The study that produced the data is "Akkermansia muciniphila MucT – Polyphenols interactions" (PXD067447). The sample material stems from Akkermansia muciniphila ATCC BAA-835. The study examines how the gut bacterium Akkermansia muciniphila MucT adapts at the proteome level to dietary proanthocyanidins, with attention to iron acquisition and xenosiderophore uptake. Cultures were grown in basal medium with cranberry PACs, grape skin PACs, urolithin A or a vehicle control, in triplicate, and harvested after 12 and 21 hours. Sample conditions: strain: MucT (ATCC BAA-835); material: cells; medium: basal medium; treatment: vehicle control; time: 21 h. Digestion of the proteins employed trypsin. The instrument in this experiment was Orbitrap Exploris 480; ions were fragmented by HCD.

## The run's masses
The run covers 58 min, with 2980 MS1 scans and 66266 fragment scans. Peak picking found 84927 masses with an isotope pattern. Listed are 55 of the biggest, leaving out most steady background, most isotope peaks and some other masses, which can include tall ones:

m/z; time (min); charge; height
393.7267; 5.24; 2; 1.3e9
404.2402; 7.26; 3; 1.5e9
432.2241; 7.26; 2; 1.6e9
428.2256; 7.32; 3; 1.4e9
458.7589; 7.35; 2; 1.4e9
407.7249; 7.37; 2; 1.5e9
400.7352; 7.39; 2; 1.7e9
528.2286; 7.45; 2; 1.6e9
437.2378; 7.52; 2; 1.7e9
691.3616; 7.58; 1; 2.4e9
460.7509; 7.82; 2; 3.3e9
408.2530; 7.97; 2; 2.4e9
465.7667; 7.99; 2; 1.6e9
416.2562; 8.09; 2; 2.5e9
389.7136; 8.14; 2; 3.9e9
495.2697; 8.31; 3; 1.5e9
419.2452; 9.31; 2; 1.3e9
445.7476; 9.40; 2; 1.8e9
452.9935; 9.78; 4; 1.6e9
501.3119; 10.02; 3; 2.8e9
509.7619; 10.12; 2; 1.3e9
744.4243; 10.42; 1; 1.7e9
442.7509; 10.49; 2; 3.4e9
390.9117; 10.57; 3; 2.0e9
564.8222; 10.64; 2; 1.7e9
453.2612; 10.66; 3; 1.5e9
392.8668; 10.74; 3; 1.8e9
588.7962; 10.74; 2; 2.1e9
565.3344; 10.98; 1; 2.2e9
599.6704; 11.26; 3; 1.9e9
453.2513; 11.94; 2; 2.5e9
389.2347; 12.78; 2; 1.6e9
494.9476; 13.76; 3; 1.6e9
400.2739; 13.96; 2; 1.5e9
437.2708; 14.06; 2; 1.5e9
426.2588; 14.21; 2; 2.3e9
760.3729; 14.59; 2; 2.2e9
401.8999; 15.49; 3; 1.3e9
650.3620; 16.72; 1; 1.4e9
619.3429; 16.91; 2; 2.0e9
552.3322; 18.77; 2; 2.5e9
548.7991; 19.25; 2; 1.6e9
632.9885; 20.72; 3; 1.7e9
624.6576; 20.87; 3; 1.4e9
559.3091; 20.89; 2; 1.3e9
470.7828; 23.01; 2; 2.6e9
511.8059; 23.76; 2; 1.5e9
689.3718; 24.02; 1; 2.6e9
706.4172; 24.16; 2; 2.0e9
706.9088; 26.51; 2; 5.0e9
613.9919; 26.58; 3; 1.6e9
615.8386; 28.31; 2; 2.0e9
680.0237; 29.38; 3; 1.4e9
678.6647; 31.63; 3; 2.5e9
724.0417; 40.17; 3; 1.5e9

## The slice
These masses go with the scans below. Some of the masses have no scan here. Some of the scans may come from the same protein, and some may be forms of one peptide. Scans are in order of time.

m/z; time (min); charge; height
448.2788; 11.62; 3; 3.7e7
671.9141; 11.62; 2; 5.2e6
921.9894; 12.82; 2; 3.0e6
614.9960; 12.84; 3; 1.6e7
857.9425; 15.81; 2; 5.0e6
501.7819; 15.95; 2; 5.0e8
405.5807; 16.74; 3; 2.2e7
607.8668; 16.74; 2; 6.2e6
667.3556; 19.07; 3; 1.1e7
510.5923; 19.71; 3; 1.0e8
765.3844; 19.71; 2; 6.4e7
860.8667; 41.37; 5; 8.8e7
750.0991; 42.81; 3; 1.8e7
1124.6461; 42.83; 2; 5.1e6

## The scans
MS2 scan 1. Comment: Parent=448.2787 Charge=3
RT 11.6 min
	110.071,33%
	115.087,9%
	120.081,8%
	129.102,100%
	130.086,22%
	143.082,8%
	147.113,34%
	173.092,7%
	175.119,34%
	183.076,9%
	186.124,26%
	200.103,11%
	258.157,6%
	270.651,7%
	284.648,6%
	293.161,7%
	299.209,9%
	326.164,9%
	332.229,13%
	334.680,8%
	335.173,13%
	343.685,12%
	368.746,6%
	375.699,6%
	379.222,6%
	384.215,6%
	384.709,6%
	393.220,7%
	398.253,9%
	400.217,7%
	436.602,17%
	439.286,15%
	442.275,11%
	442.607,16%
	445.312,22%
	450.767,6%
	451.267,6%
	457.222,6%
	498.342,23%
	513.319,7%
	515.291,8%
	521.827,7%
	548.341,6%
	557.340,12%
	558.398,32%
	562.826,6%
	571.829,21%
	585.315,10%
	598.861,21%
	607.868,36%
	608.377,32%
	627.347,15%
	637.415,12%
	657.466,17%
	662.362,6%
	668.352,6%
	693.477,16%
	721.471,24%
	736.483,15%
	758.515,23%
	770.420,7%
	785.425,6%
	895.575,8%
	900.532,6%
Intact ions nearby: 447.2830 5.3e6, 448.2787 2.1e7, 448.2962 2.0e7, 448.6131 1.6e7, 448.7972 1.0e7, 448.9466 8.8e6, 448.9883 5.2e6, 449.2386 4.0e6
What each peak is: {"147.113": "y_1", "332.229": "y_3", "445.312": "y_4", "558.398": "y_5", "657.466": "y_6", "758.515": "y_7", "895.575": "y_8", "521.827": "y_9^2", "557.340": "y_10^2", "607.868": "y_11^2", "585.315": "b_5", "293.161": "b_5^2", "343.685": "b_6^2", "785.425": "b_7", "393.220": "b_7^2", "598.861": "b_11^2", "129.102": "y_1-H2O", "130.086": "y_1-NH3", "439.286": "y_8-H2O^2", "548.341": "y_10-H2O^2", "284.648": "b_5-NH3^2", "668.352": "b_6-H2O", "334.680": "b_6-H2O^2", "335.173": "b_6-NH3^2", "384.215": "b_7-H2O^2", "384.709": "b_7-NH3^2", "442.275": "precursor-H2O^3", "442.607": "precursor-NH3^3", "173.092": "internal TA", "186.124": "internal GK", "299.209": "internal LGK", "451.267": "internal HTVI", "457.222": "internal TAFH", "110.071": "imm. H", "120.081": "imm. F"}
Rank 1: KTAFHTVILGKK (0.99)

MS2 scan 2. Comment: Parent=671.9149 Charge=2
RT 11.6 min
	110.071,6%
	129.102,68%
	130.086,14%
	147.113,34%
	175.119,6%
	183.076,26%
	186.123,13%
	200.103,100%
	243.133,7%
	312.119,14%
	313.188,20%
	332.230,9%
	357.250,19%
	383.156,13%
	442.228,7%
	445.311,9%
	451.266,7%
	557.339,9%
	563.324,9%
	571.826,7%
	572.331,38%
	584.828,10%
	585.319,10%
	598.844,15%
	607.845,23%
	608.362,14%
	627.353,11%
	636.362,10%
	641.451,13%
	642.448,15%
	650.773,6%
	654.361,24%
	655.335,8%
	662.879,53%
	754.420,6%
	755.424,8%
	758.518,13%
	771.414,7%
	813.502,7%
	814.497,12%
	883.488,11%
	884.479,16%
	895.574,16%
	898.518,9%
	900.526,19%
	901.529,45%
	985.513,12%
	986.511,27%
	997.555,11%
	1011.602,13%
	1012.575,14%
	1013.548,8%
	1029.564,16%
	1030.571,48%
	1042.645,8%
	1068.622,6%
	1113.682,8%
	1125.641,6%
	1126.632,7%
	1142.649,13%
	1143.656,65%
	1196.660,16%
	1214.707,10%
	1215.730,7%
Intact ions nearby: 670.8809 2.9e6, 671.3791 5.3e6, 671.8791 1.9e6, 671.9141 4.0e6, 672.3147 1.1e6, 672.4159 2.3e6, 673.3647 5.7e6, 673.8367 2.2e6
The same neutral mass as scan 1, in a different charge state and at about the same time. Shared peaks include scan 1's b_5, y_1, y_3, y_4, y_7, y_8 and y_10^2.
What each peak is: {"147.113": "y_1", "332.230": "y_3", "445.311": "y_4", "758.518": "y_7", "895.574": "y_8", "1042.645": "y_9", "1113.682": "y_10", "557.339": "y_10^2", "585.319": "b_5", "898.518": "b_8", "1011.602": "b_9", "1068.622": "b_10", "129.102": "y_1-H2O", "130.086": "y_1-NH3", "110.071": "imm. H"}
Rank 1: KTAFHTVILGKK (0.99)

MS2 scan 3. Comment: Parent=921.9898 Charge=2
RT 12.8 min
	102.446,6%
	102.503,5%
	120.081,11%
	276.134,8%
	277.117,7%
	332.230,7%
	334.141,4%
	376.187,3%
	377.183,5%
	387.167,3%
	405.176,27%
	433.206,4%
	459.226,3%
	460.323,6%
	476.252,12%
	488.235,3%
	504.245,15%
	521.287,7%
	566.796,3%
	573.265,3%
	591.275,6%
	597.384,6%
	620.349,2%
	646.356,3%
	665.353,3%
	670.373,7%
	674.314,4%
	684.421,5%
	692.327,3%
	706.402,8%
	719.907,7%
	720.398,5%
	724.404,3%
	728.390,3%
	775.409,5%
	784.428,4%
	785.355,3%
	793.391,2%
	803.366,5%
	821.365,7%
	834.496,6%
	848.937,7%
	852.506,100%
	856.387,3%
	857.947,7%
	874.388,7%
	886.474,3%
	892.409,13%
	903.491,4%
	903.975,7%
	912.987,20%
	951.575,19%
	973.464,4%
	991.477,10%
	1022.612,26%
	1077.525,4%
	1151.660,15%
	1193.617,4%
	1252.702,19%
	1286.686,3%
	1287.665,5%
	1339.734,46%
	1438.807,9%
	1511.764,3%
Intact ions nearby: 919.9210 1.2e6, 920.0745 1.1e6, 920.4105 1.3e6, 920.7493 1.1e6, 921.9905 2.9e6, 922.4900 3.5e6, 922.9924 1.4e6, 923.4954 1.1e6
What each peak is: {"332.230": "y_3", "460.323": "y_4", "597.384": "y_5", "684.421": "y_6", "852.506": "y_8", "951.575": "y_9", "1022.612": "y_10", "1151.660": "y_11", "1252.702": "y_12", "1339.734": "y_13", "670.373": "y_13^2", "1438.807": "y_14", "719.907": "y_14^2", "784.428": "y_15^2", "886.474": "y_17^2", "276.134": "b_3", "405.176": "b_4", "504.245": "b_5", "591.275": "b_6", "692.327": "b_7", "821.365": "b_8", "892.409": "b_9", "991.477": "b_10", "1511.764": "b_15", "848.937": "b_17^2", "834.496": "y_8-H2O", "387.167": "b_4-H2O", "573.265": "b_6-H2O", "674.314": "b_7-H2O", "803.366": "b_8-H2O", "874.388": "b_9-H2O", "973.464": "b_10-H2O", "377.183": "a_4", "476.252": "a_5", "912.987": "precursor-H2O^2", "277.117": "internal FE", "334.141": "internal GFE", "376.187": "internal FEV", "433.206": "internal GFEV", "521.287": "internal PASHK", "120.081": "imm. F"}
Rank 1: AGFEVSTEAVPASHKGKK (0.99)

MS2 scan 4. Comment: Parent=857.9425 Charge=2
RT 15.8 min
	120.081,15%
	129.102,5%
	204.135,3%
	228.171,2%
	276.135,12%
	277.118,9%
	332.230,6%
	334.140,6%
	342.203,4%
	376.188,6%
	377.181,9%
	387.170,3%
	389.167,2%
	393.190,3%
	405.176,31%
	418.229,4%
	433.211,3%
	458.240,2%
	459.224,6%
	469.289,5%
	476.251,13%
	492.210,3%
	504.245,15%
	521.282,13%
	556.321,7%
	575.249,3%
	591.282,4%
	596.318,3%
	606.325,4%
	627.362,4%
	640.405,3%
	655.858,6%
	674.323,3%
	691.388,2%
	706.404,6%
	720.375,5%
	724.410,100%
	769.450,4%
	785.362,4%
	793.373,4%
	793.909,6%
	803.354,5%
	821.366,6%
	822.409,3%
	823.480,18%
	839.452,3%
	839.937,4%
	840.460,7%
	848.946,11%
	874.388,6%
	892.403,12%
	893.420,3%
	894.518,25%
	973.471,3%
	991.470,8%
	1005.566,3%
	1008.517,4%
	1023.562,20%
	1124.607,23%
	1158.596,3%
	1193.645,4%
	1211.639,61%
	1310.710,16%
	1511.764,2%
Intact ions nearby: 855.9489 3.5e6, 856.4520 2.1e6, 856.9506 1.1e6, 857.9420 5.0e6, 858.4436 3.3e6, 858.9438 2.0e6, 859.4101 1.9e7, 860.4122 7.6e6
Compared with scan 3, the neutral mass is about 128.09 Da lighter. Shared peaks include that scan's b_3, b_4, b_5, b_6, b_8, b_9, b_10 and b_15. Moved by the same mass: scan 3's y_3 to 204.135 (y_2 here), y_4 to 332.230 (y_3 here), y_5 to 469.289 (y_4 here), y_6 to 556.321 (y_5 here), y_8 to 724.410 (y_7 here).
What each peak is: {"204.135": "y_2", "332.230": "y_3", "469.289": "y_4", "556.321": "y_5", "627.362": "y_6", "724.410": "y_7", "823.480": "y_8", "894.518": "y_9", "1023.562": "y_10", "1124.607": "y_11", "1211.639": "y_12", "606.325": "y_12^2", "1310.710": "y_13", "655.858": "y_13^2", "720.375": "y_14^2", "793.909": "y_15^2", "276.135": "b_3", "405.176": "b_4", "504.245": "b_5", "591.282": "b_6", "821.366": "b_8", "892.403": "b_9", "991.470": "b_10", "1511.764": "b_15", "129.102": "y_1-H2O", "706.404": "y_7-H2O", "1193.645": "y_12-H2O", "387.170": "b_4-H2O", "674.323": "b_7-H2O", "803.354": "b_8-H2O", "874.388": "b_9-H2O", "973.471": "b_10-H2O", "377.181": "a_4", "476.251": "a_5", "793.373": "a_8", "848.946": "precursor-H2O^2", "277.118": "internal FE", "334.140": "internal GFE", "376.188": "internal FEV", "389.167": "internal STEA", "393.190": "internal PASH", "433.211": "internal GFEV", "521.282": "internal PASHK", "120.081": "imm. F"}
Rank 1: AGFEVSTEAVPASHKGK (0.99)

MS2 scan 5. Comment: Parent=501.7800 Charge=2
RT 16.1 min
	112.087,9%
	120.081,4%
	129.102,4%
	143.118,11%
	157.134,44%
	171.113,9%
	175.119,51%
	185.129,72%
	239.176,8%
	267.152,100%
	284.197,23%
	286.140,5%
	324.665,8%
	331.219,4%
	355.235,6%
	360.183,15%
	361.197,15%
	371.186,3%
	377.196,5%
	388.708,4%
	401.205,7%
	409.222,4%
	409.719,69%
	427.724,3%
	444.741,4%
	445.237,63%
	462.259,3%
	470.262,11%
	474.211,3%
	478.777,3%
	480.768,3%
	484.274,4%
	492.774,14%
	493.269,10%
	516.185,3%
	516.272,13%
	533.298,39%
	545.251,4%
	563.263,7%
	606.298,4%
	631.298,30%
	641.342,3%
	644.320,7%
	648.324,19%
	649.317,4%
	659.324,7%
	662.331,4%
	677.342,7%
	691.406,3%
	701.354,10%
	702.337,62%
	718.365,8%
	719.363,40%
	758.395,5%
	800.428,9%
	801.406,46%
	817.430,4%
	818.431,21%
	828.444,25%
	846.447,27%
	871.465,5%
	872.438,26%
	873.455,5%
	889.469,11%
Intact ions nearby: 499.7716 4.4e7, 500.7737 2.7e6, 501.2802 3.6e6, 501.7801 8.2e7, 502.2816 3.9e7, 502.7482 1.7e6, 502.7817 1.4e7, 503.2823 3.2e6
What each peak is: {"175.119": "y_1", "331.219": "y_2", "462.259": "y_3", "533.298": "y_4", "267.152": "y_4^2", "648.324": "y_5", "324.665": "y_5^2", "719.363": "y_6", "360.183": "y_6^2", "818.431": "y_7", "409.719": "y_7^2", "889.469": "y_8", "445.237": "y_8^2", "185.129": "b_2", "284.197": "b_3", "355.235": "b_4", "470.262": "b_5", "828.444": "b_8", "516.272": "y_4-NH3", "631.298": "y_5-NH3", "701.354": "y_6-H2O", "702.337": "y_6-NH3", "800.428": "y_7-H2O", "801.406": "y_7-NH3", "401.205": "y_7-NH3^2", "871.465": "y_8-H2O", "872.438": "y_8-NH3", "157.134": "a_2", "492.774": "precursor-H2O^2", "493.269": "precursor-NH3^2", "143.118": "internal AV-CO", "171.113": "internal AV", "286.140": "internal VAD", "474.211": "internal DAMR", "112.087": "imm. R-NH3"}
Rank 1: LAVADAMRR (0.99)

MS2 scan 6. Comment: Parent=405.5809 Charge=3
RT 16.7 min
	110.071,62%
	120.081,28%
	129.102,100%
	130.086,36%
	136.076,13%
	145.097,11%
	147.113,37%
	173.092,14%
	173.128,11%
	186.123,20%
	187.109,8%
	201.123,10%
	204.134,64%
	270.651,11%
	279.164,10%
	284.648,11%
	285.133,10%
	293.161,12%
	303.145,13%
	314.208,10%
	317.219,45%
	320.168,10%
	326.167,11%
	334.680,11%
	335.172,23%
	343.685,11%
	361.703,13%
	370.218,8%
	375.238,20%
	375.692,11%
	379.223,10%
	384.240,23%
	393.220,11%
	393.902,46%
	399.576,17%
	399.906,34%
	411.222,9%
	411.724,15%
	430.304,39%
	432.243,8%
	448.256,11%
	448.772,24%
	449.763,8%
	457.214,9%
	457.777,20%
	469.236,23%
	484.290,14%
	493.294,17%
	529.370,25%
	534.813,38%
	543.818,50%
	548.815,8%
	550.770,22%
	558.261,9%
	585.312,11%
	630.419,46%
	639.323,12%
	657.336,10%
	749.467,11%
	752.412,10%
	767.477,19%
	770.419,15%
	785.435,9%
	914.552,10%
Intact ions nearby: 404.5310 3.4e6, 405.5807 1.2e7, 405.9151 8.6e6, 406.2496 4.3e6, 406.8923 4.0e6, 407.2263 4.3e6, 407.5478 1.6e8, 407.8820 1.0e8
Compared with scan 1, the neutral mass is about 128.09 Da lighter. Shared peaks include that scan's b_5, b_5^2, b_6^2, b_7, b_7^2 and y_1. Shifted by that mass, divided by the ion's charge: scan 1's b_11^2 to 534.813 (b_10^2 here), y_3 to 204.134 (y_2 here), y_4 to 317.219 (y_3 here), y_5 to 430.304 (y_4 here), y_6 to 529.370 (y_5 here).
What each peak is: {"147.113": "y_1", "204.134": "y_2", "317.219": "y_3", "430.304": "y_4", "529.370": "y_5", "630.419": "y_6", "767.477": "y_7", "384.240": "y_7^2", "914.552": "y_8", "457.777": "y_8^2", "493.294": "y_9^2", "543.818": "y_10^2", "448.256": "b_4", "585.312": "b_5", "293.161": "b_5^2", "343.685": "b_6^2", "785.435": "b_7", "393.220": "b_7^2", "449.763": "b_8^2", "534.813": "b_10^2", "129.102": "y_1-H2O", "130.086": "y_1-NH3", "186.123": "y_2-H2O", "187.109": "y_2-NH3", "749.467": "y_7-H2O", "375.238": "y_7-H2O^2", "448.772": "y_8-H2O^2", "484.290": "y_9-H2O^2", "284.648": "b_5-NH3^2", "334.680": "b_6-H2O^2", "335.172": "b_6-NH3^2", "399.576": "precursor-H2O^3", "399.906": "precursor-NH3^3", "145.097": "internal TA-CO", "173.092": "internal TA", "173.128": "internal TV-CO", "201.123": "internal TV", "285.133": "internal FH", "314.208": "internal TVI", "110.071": "imm. H", "120.081": "imm. F"}
Rank 1: KTAFHTVILGK (0.99)

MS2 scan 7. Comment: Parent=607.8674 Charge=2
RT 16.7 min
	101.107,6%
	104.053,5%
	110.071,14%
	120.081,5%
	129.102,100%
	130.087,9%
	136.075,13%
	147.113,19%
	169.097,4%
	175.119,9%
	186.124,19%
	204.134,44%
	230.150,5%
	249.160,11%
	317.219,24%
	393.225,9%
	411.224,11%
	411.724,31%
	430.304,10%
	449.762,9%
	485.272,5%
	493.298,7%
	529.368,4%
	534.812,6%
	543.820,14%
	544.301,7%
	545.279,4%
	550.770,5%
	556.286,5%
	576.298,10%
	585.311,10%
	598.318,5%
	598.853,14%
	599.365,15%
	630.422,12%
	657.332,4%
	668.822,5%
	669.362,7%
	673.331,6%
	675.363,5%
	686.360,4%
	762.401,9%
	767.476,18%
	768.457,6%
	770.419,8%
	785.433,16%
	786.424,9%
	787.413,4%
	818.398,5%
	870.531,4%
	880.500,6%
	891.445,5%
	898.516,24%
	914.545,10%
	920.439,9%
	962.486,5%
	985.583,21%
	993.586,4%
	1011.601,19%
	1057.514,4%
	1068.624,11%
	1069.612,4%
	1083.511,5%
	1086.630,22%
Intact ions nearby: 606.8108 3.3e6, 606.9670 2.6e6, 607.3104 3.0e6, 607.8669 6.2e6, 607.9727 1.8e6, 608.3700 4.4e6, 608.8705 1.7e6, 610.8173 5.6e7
The same neutral mass as scan 6, in a different charge state and at about the same time. Shared peaks include scan 6's y_3, y_4, y_5, y_6, y_7, y_8, y_9^2 and y_10^2.
What each peak is: {"147.113": "y_1", "204.134": "y_2", "317.219": "y_3", "430.304": "y_4", "529.368": "y_5", "630.422": "y_6", "767.476": "y_7", "914.545": "y_8", "985.583": "y_9", "493.298": "y_9^2", "1086.630": "y_10", "543.820": "y_10^2", "230.150": "b_2", "585.311": "b_5", "686.360": "b_6", "785.433": "b_7", "393.225": "b_7^2", "898.516": "b_8", "449.762": "b_8^2", "1011.601": "b_9", "1068.624": "b_10", "534.812": "b_10^2", "129.102": "y_1-H2O", "130.087": "y_1-NH3", "186.124": "y_2-H2O", "1069.612": "y_10-NH3", "880.500": "b_8-H2O", "993.586": "b_9-H2O", "101.107": "a_1", "598.853": "precursor-H2O^2", "110.071": "imm. H", "120.081": "imm. F"}
Rank 1: KTAFHTVILGK (0.99)

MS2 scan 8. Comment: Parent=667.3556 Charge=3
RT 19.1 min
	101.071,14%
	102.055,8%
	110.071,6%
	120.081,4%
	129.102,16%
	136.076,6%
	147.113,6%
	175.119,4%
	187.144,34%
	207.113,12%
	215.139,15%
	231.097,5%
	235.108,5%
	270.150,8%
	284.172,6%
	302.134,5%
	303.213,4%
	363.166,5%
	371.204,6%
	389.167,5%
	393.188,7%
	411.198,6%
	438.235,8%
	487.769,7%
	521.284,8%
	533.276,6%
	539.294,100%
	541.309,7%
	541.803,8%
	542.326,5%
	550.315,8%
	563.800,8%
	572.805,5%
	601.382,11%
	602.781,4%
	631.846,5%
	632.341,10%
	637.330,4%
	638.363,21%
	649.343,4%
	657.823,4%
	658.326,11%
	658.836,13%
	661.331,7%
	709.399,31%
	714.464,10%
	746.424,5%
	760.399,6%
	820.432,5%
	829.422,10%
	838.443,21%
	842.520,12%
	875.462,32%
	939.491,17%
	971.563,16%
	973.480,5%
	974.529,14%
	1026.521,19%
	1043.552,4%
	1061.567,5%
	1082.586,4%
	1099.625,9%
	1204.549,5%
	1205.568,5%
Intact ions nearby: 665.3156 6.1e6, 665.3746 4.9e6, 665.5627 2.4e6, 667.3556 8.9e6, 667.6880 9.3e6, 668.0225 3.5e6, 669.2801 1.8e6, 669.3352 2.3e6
What each peak is: {"147.113": "y_1", "284.172": "y_2", "371.204": "y_3", "539.294": "y_5", "270.150": "y_5^2", "638.363": "y_6", "709.399": "y_7", "838.443": "y_8", "939.491": "y_9", "1026.521": "y_10", "215.139": "b_2", "542.326": "b_5", "746.424": "b_7", "875.462": "b_8", "438.235": "b_8^2", "974.529": "b_9", "487.769": "b_9^2", "1061.567": "b_10", "129.102": "y_1-H2O", "521.284": "y_5-H2O", "820.432": "y_8-H2O", "1043.552": "b_10-H2O", "572.805": "b_11-H2O^2", "637.330": "b_12-H2O^2", "187.144": "a_2", "231.097": "internal TE", "302.134": "internal TEA", "389.167": "internal STEA", "393.188": "internal PASH", "101.071": "imm. Q", "102.055": "imm. E", "110.071": "imm. H", "120.081": "imm. F"}
Rank 1: TLQKAGFEVSTEAVPASHK (0.99)

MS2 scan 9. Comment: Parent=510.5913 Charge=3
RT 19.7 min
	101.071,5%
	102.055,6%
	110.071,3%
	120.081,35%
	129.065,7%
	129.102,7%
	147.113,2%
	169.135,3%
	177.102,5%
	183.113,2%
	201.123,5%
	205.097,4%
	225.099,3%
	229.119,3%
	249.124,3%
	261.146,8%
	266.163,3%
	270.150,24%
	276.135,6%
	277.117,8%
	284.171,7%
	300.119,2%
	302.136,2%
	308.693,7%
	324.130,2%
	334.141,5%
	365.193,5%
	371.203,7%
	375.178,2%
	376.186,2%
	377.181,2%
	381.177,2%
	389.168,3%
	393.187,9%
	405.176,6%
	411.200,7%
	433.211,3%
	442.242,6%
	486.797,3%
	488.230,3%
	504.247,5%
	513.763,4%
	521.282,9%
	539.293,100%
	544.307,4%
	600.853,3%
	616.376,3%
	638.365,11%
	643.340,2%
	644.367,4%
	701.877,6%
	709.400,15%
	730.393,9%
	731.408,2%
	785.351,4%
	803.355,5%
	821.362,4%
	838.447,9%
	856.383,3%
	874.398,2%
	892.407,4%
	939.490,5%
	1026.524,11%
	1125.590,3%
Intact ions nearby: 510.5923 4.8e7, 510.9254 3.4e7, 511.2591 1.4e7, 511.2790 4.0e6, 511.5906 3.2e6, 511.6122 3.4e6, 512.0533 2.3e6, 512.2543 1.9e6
Relative to scan 4, the neutral mass is about 185.12 Da lighter. Recurring here: scan 4's b_3, b_4, b_5, b_8 and b_9. Shifted by that mass: that scan's y_3 to 147.113 (y_1 here), y_4 to 284.171 (y_2 here), y_5 to 371.203 (y_3 here), y_6 to 442.242 (y_4 here), y_7 to 539.293 (y_5 here).
What each peak is: {"147.113": "y_1", "284.171": "y_2", "371.203": "y_3", "442.242": "y_4", "539.293": "y_5", "270.150": "y_5^2", "638.365": "y_6", "709.400": "y_7", "838.447": "y_8", "939.490": "y_9", "1026.524": "y_10", "513.763": "y_10^2", "1125.590": "y_11", "129.065": "b_2", "276.135": "b_3", "405.176": "b_4", "504.247": "b_5", "821.362": "b_8", "892.407": "b_9", "129.102": "y_1-H2O", "266.163": "y_2-H2O", "177.102": "y_3-H2O^2", "521.282": "y_5-H2O", "261.146": "y_5-H2O^2", "803.355": "b_8-H2O", "874.398": "b_9-H2O", "101.071": "a_2", "377.181": "a_4", "201.123": "internal EV-CO", "205.097": "internal GF", "225.099": "internal SH", "229.119": "internal EV", "249.124": "internal FE-CO", "277.117": "internal FE", "302.136": "internal TEA", "334.141": "internal GFE", "376.186": "internal FEV", "389.168": "internal STEA", "393.187": "internal PASH", "433.211": "internal GFEV", "102.055": "imm. E", "110.071": "imm. H", "120.081": "imm. F"}
Rank 1: AGFEVSTEAVPASHK (0.99)

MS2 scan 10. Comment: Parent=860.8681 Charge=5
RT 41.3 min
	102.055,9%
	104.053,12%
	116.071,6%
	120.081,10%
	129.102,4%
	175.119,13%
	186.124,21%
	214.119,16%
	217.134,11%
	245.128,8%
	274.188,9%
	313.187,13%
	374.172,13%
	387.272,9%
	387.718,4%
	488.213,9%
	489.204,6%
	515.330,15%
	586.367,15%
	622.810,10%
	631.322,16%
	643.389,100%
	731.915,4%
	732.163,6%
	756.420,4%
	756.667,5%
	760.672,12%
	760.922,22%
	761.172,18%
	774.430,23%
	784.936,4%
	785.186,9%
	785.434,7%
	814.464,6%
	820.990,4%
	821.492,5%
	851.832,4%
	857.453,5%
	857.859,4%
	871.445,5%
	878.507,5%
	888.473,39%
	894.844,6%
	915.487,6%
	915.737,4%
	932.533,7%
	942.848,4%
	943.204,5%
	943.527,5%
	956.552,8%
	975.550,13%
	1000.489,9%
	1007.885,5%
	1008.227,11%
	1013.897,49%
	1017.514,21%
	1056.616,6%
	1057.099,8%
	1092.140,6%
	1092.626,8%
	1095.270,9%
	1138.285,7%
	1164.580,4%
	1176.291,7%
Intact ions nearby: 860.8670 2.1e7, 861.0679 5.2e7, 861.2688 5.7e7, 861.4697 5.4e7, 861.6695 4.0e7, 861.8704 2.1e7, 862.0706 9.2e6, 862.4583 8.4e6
What each peak is: no ion series assigned
Rank 1: unknown

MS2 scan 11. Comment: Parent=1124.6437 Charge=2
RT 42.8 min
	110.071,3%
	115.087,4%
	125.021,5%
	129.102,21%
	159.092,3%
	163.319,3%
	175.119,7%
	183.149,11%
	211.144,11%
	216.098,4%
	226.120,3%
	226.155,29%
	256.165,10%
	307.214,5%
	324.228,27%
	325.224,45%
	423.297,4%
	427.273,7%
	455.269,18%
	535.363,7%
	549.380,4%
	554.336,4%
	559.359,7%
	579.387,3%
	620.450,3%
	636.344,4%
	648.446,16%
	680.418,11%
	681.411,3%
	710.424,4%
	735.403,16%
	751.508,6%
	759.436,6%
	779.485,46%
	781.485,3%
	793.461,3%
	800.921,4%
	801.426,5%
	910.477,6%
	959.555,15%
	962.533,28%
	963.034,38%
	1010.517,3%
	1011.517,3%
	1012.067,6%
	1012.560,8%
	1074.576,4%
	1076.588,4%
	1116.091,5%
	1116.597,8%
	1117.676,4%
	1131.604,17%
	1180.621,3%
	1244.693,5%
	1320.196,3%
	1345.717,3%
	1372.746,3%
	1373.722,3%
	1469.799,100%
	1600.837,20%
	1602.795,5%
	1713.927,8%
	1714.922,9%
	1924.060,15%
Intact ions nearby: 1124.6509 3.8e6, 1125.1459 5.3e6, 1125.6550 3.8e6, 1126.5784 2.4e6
What each peak is: {"175.119": "y_1", "559.359": "y_5", "759.436": "y_7", "959.555": "y_9", "1074.576": "y_10", "1131.604": "y_11", "1244.693": "y_12", "1372.746": "y_13", "1469.799": "y_14", "735.403": "y_14^2", "1600.837": "y_15", "800.921": "y_15^2", "1713.927": "y_16", "1924.060": "y_18", "962.533": "y_18^2", "1012.067": "y_19^2", "226.155": "b_2", "325.224": "b_3", "535.363": "b_5", "648.446": "b_6", "779.485": "b_7", "1117.676": "b_10", "307.214": "b_3-H2O", "620.450": "a_6", "183.149": "internal PI-CO", "211.144": "internal PI", "226.120": "internal PQ", "324.228": "internal PIL", "423.297": "internal VPIL", "455.269": "internal PILM", "801.426": "y_15^2 13C", "963.034": "y_18^2 13C", "1012.560": "y_19^2 13C", "1714.922": "y_16 13C"}
Rank 1: PKVPILMPQLGDSIAEATVLR (0.99)

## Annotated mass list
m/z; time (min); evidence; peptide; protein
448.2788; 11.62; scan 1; KTAFHTVILGKK; MnmC-like methyltransferase domain-containing protein (B2UPZ5)
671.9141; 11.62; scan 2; KTAFHTVILGKK; MnmC-like methyltransferase domain-containing protein (B2UPZ5)
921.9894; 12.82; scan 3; AGFEVSTEAVPASHKGKK; MnmC-like methyltransferase domain-containing protein (B2UPZ5)
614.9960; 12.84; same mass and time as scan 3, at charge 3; AGFEVSTEAVPASHKGKK; MnmC-like methyltransferase domain-containing protein (B2UPZ5)
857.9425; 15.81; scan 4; AGFEVSTEAVPASHKGK; MnmC-like methyltransferase domain-containing protein (B2UPZ5)
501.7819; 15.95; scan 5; LAVADAMRR; Dihydrolipoamide acetyltransferase component of pyruvate dehydrogenase complex (B2UQI3)
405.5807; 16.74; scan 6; KTAFHTVILGK; MnmC-like methyltransferase domain-containing protein (B2UPZ5)
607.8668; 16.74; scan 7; KTAFHTVILGK; MnmC-like methyltransferase domain-containing protein (B2UPZ5)
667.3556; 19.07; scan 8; TLQKAGFEVSTEAVPASHK; MnmC-like methyltransferase domain-containing protein (B2UPZ5)
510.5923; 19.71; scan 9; AGFEVSTEAVPASHK; MnmC-like methyltransferase domain-containing protein (B2UPZ5)
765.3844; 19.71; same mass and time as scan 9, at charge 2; AGFEVSTEAVPASHK; MnmC-like methyltransferase domain-containing protein (B2UPZ5)
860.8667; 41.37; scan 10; not assigned; -
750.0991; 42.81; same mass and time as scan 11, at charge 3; PKVPILMPQLGDSIAEATVLR; Dihydrolipoamide acetyltransferase component of pyruvate dehydrogenase complex (B2UQI3)
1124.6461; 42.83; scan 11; PKVPILMPQLGDSIAEATVLR; Dihydrolipoamide acetyltransferase component of pyruvate dehydrogenase complex (B2UQI3)

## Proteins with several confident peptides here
- Scans 1, 2, 3, 4, 6, 7, 8 and 9: 6 peptides of MnmC-like methyltransferase domain-containing protein (Amuc_0693, B2UPZ5). These scans cover residues 183-215 of its 226 residues.
- Scans 5 and 11: 2 peptides of Dihydrolipoamide acetyltransferase component of pyruvate dehydrogenase complex (Amuc_0885, B2UQI3). These scans cover residues 2-22 and 216-224 of its 424 residues.